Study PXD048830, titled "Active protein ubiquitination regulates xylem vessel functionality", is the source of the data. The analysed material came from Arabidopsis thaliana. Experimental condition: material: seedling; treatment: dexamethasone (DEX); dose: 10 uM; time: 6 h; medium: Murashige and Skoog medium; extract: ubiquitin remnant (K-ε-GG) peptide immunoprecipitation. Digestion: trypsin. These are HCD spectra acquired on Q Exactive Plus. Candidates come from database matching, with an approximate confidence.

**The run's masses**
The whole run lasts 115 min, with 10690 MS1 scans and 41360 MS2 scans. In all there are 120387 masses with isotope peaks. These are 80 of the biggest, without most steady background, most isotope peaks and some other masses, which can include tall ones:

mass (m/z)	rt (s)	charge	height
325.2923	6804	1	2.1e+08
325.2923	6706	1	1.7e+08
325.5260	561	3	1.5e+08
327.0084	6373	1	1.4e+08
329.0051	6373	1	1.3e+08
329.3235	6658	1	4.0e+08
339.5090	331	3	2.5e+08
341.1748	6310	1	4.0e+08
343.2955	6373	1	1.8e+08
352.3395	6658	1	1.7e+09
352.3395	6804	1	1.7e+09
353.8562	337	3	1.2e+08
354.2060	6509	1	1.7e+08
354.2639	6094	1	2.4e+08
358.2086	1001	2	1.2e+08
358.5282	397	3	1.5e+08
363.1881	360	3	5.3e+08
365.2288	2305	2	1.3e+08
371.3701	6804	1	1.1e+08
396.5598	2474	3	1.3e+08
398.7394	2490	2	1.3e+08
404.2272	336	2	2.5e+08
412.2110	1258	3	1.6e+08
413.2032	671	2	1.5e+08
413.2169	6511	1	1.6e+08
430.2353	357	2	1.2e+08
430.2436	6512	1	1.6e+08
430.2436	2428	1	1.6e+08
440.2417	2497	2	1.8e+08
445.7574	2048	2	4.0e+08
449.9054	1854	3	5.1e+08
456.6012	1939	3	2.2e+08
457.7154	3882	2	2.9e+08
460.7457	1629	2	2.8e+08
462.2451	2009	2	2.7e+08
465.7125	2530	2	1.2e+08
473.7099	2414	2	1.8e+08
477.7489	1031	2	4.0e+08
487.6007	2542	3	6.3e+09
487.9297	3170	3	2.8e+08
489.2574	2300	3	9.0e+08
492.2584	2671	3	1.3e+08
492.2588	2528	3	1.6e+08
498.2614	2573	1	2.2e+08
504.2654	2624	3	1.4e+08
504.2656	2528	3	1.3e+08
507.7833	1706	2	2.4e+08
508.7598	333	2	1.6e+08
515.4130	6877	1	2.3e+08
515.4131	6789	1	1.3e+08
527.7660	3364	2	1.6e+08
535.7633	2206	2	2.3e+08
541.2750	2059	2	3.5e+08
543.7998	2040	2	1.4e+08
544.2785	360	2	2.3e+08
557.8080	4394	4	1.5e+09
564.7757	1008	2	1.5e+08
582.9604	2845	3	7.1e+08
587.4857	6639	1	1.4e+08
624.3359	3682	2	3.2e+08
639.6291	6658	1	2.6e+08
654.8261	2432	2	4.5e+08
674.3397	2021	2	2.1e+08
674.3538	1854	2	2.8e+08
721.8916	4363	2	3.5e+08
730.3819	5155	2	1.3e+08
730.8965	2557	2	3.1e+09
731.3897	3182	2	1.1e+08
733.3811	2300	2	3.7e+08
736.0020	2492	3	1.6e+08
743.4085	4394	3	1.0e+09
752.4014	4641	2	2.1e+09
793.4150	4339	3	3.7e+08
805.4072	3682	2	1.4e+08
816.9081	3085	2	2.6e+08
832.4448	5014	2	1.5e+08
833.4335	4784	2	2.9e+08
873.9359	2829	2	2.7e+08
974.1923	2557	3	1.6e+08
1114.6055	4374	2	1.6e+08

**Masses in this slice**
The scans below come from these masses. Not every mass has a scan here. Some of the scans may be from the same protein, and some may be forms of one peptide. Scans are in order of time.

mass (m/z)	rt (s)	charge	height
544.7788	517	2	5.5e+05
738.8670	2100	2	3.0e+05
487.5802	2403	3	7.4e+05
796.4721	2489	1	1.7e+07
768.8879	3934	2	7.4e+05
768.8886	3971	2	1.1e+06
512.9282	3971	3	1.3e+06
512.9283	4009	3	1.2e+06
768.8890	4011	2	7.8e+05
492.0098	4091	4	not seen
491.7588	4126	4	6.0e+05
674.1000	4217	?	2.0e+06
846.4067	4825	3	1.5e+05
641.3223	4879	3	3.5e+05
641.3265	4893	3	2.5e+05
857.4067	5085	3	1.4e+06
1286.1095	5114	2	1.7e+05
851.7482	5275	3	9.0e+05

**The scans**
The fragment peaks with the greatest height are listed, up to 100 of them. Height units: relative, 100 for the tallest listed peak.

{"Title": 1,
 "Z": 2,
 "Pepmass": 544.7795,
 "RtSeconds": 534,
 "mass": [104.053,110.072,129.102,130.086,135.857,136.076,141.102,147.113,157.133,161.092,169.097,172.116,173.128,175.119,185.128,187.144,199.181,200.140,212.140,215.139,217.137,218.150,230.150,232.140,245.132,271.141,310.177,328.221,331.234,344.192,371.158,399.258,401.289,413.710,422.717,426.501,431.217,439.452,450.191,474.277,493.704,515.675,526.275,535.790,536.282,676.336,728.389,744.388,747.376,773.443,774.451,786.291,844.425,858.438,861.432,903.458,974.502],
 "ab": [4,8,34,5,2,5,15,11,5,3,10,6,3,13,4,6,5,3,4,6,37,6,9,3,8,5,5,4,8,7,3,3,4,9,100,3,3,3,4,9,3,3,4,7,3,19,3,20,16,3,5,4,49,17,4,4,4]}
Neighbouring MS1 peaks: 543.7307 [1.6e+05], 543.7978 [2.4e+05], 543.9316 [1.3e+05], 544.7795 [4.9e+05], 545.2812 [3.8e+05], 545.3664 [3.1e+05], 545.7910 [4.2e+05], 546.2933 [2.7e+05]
Matches:
1) MIPASDK[GG]GR | confident
From: Elongation factor 2 (LOS1, Q9ASR1)
What each peak is:
422.717 y7 2+
844.425 y7
217.137 a2
676.336 y5
747.376 y6
141.102 int PA-CO
175.119 y1
169.097 int PA
474.277 y3
413.710 y7-H2O 2+
245.132 b2
104.053 immonium M
371.158 int PASD
232.140 y2

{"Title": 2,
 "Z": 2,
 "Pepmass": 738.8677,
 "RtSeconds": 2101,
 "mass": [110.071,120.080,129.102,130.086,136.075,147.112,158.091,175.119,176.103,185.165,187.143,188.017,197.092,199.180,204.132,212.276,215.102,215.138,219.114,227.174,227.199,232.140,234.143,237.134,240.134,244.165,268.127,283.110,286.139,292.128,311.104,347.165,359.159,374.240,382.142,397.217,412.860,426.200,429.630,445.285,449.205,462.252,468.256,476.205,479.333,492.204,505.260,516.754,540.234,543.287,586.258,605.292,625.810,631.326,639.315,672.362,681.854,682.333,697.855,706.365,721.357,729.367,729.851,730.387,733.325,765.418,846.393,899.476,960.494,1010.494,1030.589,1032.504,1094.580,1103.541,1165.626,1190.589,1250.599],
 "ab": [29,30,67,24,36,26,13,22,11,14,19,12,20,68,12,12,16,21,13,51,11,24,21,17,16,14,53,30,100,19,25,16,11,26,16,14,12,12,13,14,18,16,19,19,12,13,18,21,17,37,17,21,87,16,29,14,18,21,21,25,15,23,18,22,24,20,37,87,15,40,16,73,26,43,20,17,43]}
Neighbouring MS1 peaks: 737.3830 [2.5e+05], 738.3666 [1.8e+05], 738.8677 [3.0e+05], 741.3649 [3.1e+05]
Matches:
1) M[Oxidation]YASK[GG]FGVVESK selected as M+1 | tentative
From: Elongation factor 2 (LOS1, Q9ASR1), if the peptide is right
What each peak is:
129.102 y1-H2O
136.075 immonium Y
283.110 a2
120.080 immonium F
147.112 y1
1094.580 y9
706.365 p-CH4SO 2+
311.104 b2
130.086 y1-NH3
729.367 p-H2O 2+
234.143 y2
1165.626 y10
765.418 y7
449.205 b7-H2O 2+
729.851 p-NH3 2+
462.252 y4
382.142 b3

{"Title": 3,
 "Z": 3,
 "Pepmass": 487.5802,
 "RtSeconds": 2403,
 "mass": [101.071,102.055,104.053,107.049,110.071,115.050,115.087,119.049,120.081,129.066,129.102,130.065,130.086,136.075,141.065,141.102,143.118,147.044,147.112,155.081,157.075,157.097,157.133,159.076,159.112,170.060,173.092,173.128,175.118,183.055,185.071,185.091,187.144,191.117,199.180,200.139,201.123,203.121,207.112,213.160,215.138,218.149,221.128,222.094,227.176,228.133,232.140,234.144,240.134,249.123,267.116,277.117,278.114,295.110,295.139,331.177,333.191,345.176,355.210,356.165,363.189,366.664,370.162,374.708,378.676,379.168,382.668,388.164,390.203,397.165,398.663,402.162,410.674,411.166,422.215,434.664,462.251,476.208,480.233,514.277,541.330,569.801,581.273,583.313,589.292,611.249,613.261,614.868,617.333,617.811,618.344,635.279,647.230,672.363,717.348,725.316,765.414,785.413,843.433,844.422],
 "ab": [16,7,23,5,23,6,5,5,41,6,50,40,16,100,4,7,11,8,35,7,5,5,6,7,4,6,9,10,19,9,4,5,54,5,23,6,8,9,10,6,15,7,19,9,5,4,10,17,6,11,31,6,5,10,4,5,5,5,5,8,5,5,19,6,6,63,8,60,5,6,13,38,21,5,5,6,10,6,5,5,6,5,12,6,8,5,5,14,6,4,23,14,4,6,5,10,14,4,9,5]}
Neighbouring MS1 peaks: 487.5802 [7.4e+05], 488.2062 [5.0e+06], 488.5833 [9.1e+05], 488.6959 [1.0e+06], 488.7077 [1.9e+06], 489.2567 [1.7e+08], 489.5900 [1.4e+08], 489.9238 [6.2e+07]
Matches:
1) MYASK[GG]FGVVESK selected as M+1 | fairly confident
From: Elongation factor 2 (LOS1, Q9ASR1)
What each peak is:
136.075 immonium Y
129.102 y1-H2O
120.081 immonium F
147.112 y1
267.116 a2
618.344 y6
104.053 immonium M
234.144 y2
130.086 y1-NH3
765.414 y7
462.251 y4
295.110 b2
173.092 y3-H2O 2+
102.055 immonium E
583.313 y10 2+
345.176 y3-H2O
363.189 y3

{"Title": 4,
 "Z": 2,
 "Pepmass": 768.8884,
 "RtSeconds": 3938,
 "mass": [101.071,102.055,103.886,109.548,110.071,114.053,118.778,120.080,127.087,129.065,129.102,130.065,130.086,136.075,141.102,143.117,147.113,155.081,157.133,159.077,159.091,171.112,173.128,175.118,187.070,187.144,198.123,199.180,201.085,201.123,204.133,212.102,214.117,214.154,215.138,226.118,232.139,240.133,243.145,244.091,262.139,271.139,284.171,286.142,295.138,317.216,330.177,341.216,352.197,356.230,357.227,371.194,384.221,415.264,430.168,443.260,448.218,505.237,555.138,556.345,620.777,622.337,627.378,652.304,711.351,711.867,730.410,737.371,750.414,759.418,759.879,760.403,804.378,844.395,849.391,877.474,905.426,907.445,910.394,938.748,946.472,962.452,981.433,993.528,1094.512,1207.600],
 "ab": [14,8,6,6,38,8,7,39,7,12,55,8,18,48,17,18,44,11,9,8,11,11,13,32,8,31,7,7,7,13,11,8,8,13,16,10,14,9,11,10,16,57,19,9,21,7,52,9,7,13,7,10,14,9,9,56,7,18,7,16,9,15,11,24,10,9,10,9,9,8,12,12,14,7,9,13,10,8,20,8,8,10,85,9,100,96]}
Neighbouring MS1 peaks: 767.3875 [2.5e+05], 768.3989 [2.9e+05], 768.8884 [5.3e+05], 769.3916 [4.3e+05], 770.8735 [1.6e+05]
Matches:
1) SK[GG]ILAEEFGWDK | confident
From: Elongation factor 2 (LOS1, Q9ASR1)
What each peak is:
1094.512 y9
1207.600 y10
981.433 y8
443.260 b3
129.102 y1-H2O
330.177 b2
147.113 y1
120.080 immonium F
652.304 y5
910.394 y7
130.086 y1-NH3
505.237 y4
556.345 b4
262.139 y2
356.230 int K[GG]I
759.879 p-H2O 2+
627.378 b5
159.091 immonium W
415.264 a3
102.055 immonium E
201.085 int AE
448.218 y3

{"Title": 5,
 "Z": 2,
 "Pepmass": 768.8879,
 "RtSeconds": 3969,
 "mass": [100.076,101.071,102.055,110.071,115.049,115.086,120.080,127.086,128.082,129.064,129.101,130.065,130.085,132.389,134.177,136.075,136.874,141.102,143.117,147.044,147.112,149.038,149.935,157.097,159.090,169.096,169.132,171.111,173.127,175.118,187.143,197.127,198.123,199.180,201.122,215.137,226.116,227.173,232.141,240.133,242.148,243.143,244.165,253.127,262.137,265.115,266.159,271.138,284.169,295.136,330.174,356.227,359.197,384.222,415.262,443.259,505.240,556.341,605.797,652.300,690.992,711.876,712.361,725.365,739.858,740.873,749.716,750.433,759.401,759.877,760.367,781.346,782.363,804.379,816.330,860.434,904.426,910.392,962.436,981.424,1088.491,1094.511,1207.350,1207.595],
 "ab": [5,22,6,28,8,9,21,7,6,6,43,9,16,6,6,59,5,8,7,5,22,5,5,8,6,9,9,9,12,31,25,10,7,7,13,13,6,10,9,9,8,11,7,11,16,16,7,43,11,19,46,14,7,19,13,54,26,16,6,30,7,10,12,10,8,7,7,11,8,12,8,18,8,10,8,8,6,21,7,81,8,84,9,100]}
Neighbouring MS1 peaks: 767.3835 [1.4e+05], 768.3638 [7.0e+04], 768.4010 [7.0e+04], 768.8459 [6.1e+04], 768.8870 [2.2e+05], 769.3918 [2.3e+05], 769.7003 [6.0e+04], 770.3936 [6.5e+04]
The same precursor as scan 4. Shared peaks include scan 4's y1, y2, y4, y5, y7, y8, y9 and y10.
Matches:
1) SK[GG]ILAEEFGWDK | confident
From: Elongation factor 2 (LOS1, Q9ASR1)
What each peak is:
1207.595 y10
1094.511 y9
981.424 y8
443.259 b3
330.174 b2
129.101 y1-H2O
652.300 y5
505.240 y4
147.112 y1
910.392 y7
120.080 immonium F
781.346 y6
130.085 y1-NH3
262.137 y2
556.341 b4
356.227 int K[GG]I
415.262 a3
759.877 p-H2O 2+
227.173 int IL
725.365 y11 2+
760.367 p-NH3 2+
199.180 int IL-CO
159.090 immonium W
102.055 immonium E

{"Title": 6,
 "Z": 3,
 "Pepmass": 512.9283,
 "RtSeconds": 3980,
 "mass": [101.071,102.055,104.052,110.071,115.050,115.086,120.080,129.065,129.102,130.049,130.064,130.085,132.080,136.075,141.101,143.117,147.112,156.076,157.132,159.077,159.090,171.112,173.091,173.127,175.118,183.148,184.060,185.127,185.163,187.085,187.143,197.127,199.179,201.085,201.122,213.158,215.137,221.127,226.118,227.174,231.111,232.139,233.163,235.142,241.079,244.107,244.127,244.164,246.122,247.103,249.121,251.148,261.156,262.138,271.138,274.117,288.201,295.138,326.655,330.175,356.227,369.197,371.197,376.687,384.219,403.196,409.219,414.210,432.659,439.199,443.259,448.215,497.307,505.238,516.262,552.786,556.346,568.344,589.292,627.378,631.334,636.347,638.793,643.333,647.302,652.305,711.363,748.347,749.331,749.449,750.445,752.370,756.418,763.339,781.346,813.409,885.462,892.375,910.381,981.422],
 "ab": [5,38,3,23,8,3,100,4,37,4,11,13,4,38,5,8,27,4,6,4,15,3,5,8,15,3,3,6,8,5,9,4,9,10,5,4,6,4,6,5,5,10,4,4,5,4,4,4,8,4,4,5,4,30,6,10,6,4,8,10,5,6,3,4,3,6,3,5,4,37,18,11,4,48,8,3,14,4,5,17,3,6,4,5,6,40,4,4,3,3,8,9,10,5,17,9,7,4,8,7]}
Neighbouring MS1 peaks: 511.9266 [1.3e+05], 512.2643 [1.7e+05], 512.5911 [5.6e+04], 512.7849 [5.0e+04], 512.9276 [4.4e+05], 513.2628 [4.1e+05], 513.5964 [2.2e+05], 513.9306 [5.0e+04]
The same neutral mass as scan 4, at another charge. Shared peaks include that scan's b5, y1, y2, y3, y4, y5, y7 and y8.
Matches:
1) SK[GG]ILAEEFGWDK | confident
From: Elongation factor 2 (LOS1, Q9ASR1)
What each peak is:
120.080 immonium F
505.238 y4
652.305 y5
102.055 immonium E
129.102 y1-H2O
262.138 y2
147.112 y1
443.259 b3
627.378 b5
781.346 y6
159.090 immonium W
556.346 b4
130.085 y1-NH3
448.215 y3
756.418 b6
330.175 b2
201.085 int AE
199.179 int IL-CO
910.381 y7
326.655 y5 2+
885.462 b7
981.422 y8
185.127 int LA
157.132 int LA-CO
356.227 int K[GG]I
763.339 y6-H2O
173.091 int AE-CO
227.174 int IL
244.127 y2-H2O
892.375 y7-H2O
244.107 int GW

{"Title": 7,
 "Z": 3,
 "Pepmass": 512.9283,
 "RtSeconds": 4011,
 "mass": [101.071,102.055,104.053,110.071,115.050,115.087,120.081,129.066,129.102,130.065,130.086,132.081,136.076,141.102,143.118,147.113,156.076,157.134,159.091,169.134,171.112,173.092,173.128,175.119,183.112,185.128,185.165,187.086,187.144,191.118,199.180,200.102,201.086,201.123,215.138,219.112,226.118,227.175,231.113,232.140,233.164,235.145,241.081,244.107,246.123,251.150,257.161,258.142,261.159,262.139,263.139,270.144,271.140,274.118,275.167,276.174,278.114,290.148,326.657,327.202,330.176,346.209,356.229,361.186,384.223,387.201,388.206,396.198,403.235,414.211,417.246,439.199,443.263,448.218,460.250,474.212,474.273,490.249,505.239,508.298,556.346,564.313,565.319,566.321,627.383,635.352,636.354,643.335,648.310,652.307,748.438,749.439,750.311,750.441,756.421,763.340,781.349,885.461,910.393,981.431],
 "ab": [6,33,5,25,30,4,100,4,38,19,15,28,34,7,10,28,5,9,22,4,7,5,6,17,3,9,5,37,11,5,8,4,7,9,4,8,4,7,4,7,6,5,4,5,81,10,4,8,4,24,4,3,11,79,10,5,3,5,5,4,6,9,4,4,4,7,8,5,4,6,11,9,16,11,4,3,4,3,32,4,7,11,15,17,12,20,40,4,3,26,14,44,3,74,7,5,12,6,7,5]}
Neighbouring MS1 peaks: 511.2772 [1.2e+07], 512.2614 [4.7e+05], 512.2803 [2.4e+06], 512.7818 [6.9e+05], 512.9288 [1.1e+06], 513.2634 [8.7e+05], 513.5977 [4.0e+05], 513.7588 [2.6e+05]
Same precursor as scan 6. Shared peaks include that scan's y2, y3, y4, y5, y5 2+, y6, y7 and y8.
Matches:
1) SK[GG]ILAEEFGWDK | confident
From: Elongation factor 2 (LOS1, Q9ASR1)
What each peak is:
120.081 immonium F
129.102 y1-H2O
102.055 immonium E
505.239 y4
147.113 y1
652.307 y5
262.139 y2
159.091 immonium W
443.263 b3
130.086 y1-NH3
781.349 y6
627.383 b5
448.218 y3
556.346 b4
756.421 b6
910.393 y7
330.176 b2
885.461 b7
326.657 y5 2+
763.340 y6-H2O
981.431 y8

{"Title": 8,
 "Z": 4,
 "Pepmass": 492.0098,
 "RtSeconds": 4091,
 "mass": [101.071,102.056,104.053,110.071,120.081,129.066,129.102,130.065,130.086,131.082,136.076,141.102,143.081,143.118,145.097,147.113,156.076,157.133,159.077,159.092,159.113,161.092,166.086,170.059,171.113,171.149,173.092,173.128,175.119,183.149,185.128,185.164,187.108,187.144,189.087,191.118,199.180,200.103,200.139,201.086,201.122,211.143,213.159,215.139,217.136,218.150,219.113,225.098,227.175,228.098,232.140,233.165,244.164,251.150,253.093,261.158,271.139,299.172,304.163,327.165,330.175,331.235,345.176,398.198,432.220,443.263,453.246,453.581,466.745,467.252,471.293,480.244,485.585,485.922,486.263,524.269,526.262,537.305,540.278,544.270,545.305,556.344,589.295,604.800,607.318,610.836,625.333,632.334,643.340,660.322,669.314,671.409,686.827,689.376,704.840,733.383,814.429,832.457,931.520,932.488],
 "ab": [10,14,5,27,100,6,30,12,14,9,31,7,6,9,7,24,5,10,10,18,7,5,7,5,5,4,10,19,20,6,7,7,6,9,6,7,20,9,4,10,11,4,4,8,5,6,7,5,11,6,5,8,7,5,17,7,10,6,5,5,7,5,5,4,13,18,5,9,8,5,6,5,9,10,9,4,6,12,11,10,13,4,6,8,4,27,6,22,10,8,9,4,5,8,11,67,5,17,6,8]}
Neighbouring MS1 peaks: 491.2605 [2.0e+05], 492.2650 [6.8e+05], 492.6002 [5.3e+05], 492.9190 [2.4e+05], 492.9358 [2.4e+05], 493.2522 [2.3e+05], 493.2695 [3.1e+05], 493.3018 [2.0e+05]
Matches:
1) SK[GG]ILAEEFGWDKDLAK selected as M+1 | confident
From: Elongation factor 2 (LOS1, Q9ASR1)
What each peak is:
120.081 immonium F
129.102 y1-H2O
147.113 y1
159.092 immonium W
443.263 b3
102.056 immonium E
130.086 y1-NH3
704.840 y12 2+
540.278 y9 2+
201.122 y2-NH3
669.314 y11 2+
689.376 y6
604.800 y10 2+
932.488 y8
466.745 y8 2+
660.322 y11-H2O 2+
330.175 b2
218.150 y2
331.235 y3
686.827 b11-H2O 2+
200.139 y2-H2O
556.344 b4

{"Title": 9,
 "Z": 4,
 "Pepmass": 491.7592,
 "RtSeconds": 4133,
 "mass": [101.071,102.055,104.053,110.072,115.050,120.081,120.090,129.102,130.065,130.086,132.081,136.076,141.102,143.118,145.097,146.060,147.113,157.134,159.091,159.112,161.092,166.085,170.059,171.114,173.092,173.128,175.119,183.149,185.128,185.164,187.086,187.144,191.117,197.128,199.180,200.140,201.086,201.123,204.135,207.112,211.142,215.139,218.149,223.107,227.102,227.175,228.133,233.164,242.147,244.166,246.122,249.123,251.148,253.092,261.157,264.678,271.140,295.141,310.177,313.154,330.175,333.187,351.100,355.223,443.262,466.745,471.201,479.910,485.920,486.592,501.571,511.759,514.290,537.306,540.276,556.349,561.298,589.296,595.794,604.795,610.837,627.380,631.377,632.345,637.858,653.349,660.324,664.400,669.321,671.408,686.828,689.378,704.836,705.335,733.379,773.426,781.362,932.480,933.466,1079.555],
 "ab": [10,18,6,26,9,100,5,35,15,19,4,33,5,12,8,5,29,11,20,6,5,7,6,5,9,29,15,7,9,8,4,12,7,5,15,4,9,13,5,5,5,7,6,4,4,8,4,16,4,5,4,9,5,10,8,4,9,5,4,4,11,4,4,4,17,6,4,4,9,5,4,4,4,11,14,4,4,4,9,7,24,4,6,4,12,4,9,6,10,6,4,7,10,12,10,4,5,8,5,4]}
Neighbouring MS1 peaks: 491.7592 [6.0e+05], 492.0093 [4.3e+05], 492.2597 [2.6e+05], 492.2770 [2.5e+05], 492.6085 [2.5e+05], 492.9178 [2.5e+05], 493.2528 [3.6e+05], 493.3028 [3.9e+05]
Compared with scan 6, the neutral mass is about 427.24 Da heavier. Recurring here: that scan's b2, b3, b4, b5 and y1. Moved by the same mass, divided by the ion's charge: that scan's y2 to 689.378 (y6 here), y4 to 932.480 (y8 here), y5 to 1079.555 (y9 here), y5 2+ to 540.276 (y9 2+ here).
Matches:
1) SK[GG]ILAEEFGWDKDLAK | confident
From: Elongation factor 2 (LOS1, Q9ASR1)
What each peak is:
120.081 immonium F
129.102 y1-H2O
147.113 y1
159.091 immonium W
130.086 y1-NH3
102.055 immonium E
443.262 b3
540.276 y9 2+
201.123 y2-NH3
705.335 y12 2+ isotope
330.175 b2
704.836 y12 2+
669.321 y11 2+
595.794 y10-H2O 2+
660.324 y11-H2O 2+
932.480 y8
689.378 y6
604.795 y10 2+
466.745 y8 2+
218.149 y2
1079.555 y9
313.154 b2-NH3
627.380 b5
200.140 y2-H2O
556.349 b4
686.828 b11-H2O 2+

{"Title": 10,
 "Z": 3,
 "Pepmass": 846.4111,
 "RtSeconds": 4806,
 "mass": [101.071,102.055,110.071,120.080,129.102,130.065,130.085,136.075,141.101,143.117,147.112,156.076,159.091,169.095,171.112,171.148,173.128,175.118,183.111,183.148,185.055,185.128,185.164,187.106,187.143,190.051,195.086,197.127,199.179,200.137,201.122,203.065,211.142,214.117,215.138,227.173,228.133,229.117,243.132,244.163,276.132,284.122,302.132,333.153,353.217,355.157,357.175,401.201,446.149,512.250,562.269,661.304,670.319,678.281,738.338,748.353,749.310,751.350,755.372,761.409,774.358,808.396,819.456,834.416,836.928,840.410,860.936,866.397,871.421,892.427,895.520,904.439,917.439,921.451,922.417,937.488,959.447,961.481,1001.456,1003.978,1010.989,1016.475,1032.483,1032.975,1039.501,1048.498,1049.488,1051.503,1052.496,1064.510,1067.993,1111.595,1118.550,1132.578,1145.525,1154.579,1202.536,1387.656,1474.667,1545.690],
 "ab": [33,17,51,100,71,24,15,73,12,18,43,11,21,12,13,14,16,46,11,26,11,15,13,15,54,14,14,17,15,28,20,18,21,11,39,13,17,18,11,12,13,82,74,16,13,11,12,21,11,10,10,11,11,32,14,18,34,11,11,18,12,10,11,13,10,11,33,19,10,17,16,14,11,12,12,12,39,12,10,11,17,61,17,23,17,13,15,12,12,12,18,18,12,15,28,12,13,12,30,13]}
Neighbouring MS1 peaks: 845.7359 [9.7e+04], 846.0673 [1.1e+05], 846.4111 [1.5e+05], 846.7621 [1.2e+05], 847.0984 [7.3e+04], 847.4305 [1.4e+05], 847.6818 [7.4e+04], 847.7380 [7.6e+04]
Matches:
1) DSVVAGFQWASK[GG]EGPLAEENMR selected as M+2 | fairly confident
From: Elongation factor 2 (LOS1, Q9ASR1)
What each peak is:
120.080 immonium F
284.122 b3-H2O
302.132 b3
1016.475 y9
175.118 y1
959.447 y8
749.310 y6
101.071 immonium Q
678.281 y5
1474.667 y12
1145.525 y10
159.091 immonium W
401.201 b4
866.397 y14 2+
1067.993 y18 2+
203.065 b2
102.055 immonium E
228.133 int VAG
1032.483 y17 2+
333.153 int GFQ
1049.488 b19-H2O 2+
1545.690 y13
276.132 int AGF
1387.656 y11
1003.978 y16 2+
185.055 b2-H2O
751.350 b13-H2O 2+

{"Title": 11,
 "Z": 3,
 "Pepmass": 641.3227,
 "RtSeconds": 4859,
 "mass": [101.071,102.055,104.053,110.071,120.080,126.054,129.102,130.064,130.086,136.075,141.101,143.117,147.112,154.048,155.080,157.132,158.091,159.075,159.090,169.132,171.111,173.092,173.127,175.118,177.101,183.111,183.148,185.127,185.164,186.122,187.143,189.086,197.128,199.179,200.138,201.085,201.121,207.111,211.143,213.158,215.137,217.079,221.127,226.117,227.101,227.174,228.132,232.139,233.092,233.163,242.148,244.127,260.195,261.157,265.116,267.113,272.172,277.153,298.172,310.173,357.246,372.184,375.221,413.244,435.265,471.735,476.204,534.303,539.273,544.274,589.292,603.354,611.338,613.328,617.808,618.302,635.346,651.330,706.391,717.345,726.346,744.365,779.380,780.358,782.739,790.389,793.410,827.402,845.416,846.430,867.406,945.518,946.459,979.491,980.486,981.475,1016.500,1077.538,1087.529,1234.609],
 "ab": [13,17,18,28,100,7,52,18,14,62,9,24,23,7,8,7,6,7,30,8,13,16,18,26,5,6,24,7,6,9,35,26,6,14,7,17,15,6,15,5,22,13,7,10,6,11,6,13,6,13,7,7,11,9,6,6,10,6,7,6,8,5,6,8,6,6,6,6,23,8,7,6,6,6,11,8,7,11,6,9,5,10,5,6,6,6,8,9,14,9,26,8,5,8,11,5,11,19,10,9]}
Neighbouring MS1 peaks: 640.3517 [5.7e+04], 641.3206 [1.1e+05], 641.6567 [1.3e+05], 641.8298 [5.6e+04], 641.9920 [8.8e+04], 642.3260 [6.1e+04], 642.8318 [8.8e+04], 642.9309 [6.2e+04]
Matches:
1) GLK[GG]EAMTPLSEFEDKL | confident
From: Elongation factor 2 (LOS1, Q9ASR1)
What each peak is:
120.080 immonium F
867.406 y7
143.117 a2
539.273 y9 2+
1077.538 y9
104.053 immonium M
102.055 immonium E
845.416 b7
171.111 b2
980.486 y8
651.330 y5
260.195 y2
744.365 b6
827.402 b7-H2O
413.244 b3
298.172 int PLS
471.735 b8 2+
375.221 y3
613.328 b5

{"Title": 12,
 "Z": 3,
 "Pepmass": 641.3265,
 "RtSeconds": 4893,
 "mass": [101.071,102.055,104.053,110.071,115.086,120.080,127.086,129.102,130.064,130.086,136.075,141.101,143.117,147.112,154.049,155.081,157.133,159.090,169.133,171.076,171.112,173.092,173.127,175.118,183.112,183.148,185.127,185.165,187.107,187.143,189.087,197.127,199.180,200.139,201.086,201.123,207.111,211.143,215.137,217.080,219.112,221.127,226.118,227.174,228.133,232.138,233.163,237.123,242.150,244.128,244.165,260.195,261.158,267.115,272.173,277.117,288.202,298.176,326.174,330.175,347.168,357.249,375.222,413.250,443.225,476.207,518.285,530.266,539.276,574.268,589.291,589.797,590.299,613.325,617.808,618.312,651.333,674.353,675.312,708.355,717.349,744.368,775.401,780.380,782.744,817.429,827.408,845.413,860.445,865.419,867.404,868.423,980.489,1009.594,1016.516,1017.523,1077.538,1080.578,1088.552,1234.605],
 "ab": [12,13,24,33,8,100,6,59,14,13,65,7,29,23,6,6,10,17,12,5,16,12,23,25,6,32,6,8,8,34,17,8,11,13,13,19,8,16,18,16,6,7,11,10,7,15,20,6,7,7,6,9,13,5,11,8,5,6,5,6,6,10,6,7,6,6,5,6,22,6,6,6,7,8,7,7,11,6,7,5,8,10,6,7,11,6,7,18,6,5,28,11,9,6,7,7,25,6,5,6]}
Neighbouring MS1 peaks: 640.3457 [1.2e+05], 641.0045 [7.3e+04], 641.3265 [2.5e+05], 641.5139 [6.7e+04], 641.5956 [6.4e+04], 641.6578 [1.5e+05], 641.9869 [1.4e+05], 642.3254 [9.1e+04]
Same precursor as scan 11. Shared peaks include scan 11's b7, y2, y3, y5, y7, y8, y9 and y9 2+.
Matches:
1) GLK[GG]EAMTPLSEFEDKL | confident
From: Elongation factor 2 (LOS1, Q9ASR1)
What each peak is:
120.080 immonium F
143.117 a2
867.404 y7
1077.538 y9
104.053 immonium M
539.276 y9 2+
845.413 b7
171.112 b2
102.055 immonium E
651.333 y5
744.368 b6
980.489 y8
260.195 y2
613.325 b5
827.408 b7-H2O
413.250 b3
780.380 y6
590.299 y10 2+ isotope
375.222 y3
443.225 int K[GG]EA
589.797 y10 2+
530.266 y9-H2O 2+
298.176 int PLS
326.174 y5 2+

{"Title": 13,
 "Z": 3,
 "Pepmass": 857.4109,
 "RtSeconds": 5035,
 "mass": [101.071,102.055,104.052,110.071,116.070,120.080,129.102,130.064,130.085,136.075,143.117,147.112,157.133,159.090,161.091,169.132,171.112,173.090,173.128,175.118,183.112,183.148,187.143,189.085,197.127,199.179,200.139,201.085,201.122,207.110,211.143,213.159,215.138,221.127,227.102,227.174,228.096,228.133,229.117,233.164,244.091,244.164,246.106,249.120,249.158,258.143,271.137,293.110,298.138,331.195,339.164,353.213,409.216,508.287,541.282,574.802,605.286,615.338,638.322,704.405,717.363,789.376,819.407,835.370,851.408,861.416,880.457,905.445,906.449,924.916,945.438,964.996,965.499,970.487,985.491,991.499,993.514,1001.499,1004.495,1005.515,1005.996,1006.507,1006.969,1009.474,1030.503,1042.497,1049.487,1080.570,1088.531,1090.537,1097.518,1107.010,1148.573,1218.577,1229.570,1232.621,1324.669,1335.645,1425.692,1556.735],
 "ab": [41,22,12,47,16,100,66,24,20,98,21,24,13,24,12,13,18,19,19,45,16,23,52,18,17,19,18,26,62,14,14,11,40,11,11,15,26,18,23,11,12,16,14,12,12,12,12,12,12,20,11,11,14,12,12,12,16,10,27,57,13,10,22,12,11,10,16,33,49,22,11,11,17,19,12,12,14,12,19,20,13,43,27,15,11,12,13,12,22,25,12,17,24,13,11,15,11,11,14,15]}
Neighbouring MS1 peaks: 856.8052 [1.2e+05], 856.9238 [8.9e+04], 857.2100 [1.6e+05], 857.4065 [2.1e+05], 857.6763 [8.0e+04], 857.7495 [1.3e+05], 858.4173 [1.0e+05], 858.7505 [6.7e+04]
Matches:
1) STGISLYYEMTDESLK[GG]SFTGAR | fairly confident
From: Elongation factor 2 (LOS1, Q9ASR1)
What each peak is:
120.080 immonium F
136.075 immonium Y
175.118 y1
638.322 y6
228.096 b3-H2O
102.055 immonium E
924.916 y15 2+
189.085 b2
880.457 y7
1556.735 y13
246.106 b3
1425.692 y12
104.052 immonium M
161.091 a2
258.143 int GIS
1080.570 y9
851.408 p-H2O 3+

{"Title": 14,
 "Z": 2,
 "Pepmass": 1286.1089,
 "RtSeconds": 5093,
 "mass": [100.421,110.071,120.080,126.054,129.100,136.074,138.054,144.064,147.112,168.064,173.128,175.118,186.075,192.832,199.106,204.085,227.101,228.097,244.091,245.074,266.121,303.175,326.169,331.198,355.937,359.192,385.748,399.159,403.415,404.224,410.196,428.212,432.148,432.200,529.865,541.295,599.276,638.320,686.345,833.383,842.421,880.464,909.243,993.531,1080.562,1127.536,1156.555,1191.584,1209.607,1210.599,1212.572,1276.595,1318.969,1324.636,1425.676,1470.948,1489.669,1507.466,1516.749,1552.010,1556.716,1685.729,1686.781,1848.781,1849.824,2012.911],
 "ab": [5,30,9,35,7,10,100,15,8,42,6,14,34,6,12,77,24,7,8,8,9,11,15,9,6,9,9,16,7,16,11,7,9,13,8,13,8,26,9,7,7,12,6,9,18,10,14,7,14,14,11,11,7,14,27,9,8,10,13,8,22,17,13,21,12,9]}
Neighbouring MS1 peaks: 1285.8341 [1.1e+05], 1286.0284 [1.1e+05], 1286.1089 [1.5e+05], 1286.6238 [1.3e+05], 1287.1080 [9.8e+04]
Matches:
1) STGISLYYEMTDESLK[GG]SFTGAR selected as M+1 | confident
From: Elongation factor 2 (LOS1, Q9ASR1)
What each peak is:
1425.676 y12
638.320 y6
1556.716 y13
1080.562 y9
404.224 y4
175.118 y1
1324.636 y11
1209.607 y10
541.295 b6-H2O
880.464 y7
303.175 y3
1276.595 p-H2O 2+
136.074 immonium Y
120.080 immonium F
359.192 b4
993.531 y8
1191.584 y20 2+
428.212 b5-H2O
228.097 b3-H2O

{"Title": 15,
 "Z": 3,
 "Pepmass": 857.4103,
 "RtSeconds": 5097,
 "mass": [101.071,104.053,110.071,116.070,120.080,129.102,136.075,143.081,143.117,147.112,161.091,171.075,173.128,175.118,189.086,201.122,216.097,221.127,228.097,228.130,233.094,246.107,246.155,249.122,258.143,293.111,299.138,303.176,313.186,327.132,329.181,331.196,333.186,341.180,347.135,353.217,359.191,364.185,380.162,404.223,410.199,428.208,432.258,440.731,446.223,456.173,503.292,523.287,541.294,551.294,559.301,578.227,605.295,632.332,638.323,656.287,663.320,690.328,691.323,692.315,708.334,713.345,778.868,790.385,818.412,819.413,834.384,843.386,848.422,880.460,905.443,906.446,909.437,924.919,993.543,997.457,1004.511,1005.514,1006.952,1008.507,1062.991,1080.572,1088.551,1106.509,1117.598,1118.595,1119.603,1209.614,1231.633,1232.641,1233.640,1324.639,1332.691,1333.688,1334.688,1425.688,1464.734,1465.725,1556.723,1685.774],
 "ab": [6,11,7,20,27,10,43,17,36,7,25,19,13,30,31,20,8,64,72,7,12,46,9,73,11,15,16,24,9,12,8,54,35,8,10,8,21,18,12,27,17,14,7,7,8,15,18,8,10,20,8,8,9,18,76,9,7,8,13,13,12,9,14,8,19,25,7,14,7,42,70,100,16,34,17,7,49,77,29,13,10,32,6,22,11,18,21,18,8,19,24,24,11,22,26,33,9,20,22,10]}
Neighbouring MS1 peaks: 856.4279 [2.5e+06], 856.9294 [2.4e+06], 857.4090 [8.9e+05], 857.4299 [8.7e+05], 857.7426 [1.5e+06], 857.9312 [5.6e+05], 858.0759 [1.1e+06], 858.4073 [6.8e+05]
The same precursor as scan 13. The peaks in common include scan 13's b3, y1, y6, y7, y9, y12, y13 and y15 2+.
Matches:
1) STGISLYYEMTDESLK[GG]SFTGAR | confident
From: Elongation factor 2 (LOS1, Q9ASR1)
What each peak is:
638.323 y6
228.097 b3-H2O
331.196 a4
246.107 b3
136.075 immonium Y
880.460 y7
924.919 y15 2+
1425.688 y12
1080.572 y9
189.086 b2
175.118 y1
404.223 y4
120.080 immonium F
161.091 a2
1324.639 y11
303.176 y3
1106.509 y18 2+
1556.723 y13
359.191 b4
551.294 y5
171.075 b2-H2O
364.185 int SLY
1209.614 y10
993.543 y8
456.173 int YYE
778.868 y13 2+
843.386 y14 2+
428.208 b5-H2O
104.053 immonium M
258.143 int GIS
541.294 b6-H2O
1685.774 y14
1062.991 y17 2+
246.155 y2
713.345 y12 2+
559.301 b6
446.223 b5
341.180 b4-H2O
834.384 y14-H2O 2+
440.731 y7 2+
Apparently also in the isolation window: TFMTNLVSWEAVSAR, 2+, precursor 856.43. Ions: b2 249.122, y3 333.186, b3 380.162, y5 503.292, y6 632.332, b6 708.334, y7 818.412, y8 905.443, y9 1004.511, y10 1117.598, y11 1231.633, y12 1332.691

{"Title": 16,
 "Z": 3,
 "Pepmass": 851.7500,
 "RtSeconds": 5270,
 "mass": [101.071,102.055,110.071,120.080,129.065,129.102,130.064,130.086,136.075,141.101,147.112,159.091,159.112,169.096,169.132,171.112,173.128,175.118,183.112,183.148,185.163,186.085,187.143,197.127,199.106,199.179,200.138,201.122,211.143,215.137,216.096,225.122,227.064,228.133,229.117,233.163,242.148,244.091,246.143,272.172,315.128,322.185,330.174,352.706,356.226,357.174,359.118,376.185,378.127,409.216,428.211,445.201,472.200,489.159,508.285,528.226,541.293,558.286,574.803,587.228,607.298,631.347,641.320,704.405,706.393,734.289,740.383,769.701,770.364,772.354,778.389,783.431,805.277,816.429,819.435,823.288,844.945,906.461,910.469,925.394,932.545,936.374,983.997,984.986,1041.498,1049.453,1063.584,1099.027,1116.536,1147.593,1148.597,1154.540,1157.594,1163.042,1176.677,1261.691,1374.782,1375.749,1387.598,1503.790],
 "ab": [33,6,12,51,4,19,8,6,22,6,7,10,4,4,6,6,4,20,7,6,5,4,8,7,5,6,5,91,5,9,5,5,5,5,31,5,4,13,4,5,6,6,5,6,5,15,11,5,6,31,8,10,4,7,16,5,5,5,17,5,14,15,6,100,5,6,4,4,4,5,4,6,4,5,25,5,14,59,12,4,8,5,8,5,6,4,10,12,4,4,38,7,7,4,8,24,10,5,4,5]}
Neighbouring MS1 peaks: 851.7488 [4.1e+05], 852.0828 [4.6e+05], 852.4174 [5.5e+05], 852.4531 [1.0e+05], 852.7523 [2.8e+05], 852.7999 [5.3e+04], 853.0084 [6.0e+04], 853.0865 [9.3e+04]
Matches:
1) DLQDDFMGGAEIIK[GG]SDPVVSFR | confident
From: Elongation factor 2 (LOS1, Q9ASR1)
What each peak is:
704.405 y6
201.122 a2
906.461 y8
120.080 immonium F
1148.597 y9
101.071 immonium Q
229.117 b2
409.216 y3
819.435 y7
1261.691 y10
175.118 y1
574.803 y9 2+
508.285 y4
357.174 b3
631.347 y10 2+
844.945 y15 2+
244.091 int QD
910.469 y16 2+
1099.027 y19 2+
359.118 int QDD
445.201 int K[GG]SD
983.997 y17 2+
197.127 int PV
1154.540 y20-NH3 2+
352.706 y6 2+
315.128 int GGAE
734.289 b6
378.127 int DDF
102.055 immonium E
322.185 y2
169.132 int PV-CO
816.429 y14 2+
587.228 b5
558.286 int IK[GG]SD
356.226 int IK[GG]
330.174 int K[GG]S
216.096 int QD-CO
472.200 b4
242.148 int LQ
1387.598 b13-H2O
186.085 int GGA
129.065 int GA

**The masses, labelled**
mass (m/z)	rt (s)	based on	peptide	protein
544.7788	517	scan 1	MIPASDK[GG]GR	LOS1
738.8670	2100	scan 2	M[Oxidation]YASK[GG]FGVVESK selected as M+1 (uncertain)	LOS1, if the peptide is right
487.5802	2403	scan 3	MYASK[GG]FGVVESK selected as M+1	LOS1
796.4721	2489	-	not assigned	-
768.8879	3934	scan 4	SK[GG]ILAEEFGWDK	LOS1
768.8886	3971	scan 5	SK[GG]ILAEEFGWDK	LOS1
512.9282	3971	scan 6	SK[GG]ILAEEFGWDK	LOS1
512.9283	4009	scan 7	SK[GG]ILAEEFGWDK	LOS1
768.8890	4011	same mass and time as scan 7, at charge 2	SK[GG]ILAEEFGWDK	LOS1
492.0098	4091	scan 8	SK[GG]ILAEEFGWDKDLAK selected as M+1	LOS1
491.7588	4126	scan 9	SK[GG]ILAEEFGWDKDLAK	LOS1
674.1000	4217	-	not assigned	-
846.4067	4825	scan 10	DSVVAGFQWASK[GG]EGPLAEENMR selected as M+2	LOS1
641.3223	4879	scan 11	GLK[GG]EAMTPLSEFEDKL	LOS1
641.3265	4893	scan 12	GLK[GG]EAMTPLSEFEDKL	LOS1
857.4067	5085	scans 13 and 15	STGISLYYEMTDESLK[GG]SFTGAR	LOS1
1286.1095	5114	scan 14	STGISLYYEMTDESLK[GG]SFTGAR selected as M+1	LOS1
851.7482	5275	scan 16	DLQDDFMGGAEIIK[GG]SDPVVSFR	LOS1

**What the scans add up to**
- Scans 1, 3, 4, 5, 6, 7, 8, 9, 10, 11, 12, 13, 14, 15 and 16: 8 peptides of Elongation factor 2 (LOS1, Q9ASR1). These scans cover residues 72-93, 228-239, 383-391, 544-565, 617-632, 662-683 and 828-843 of its 843 residues. Scan 2 may belong here too.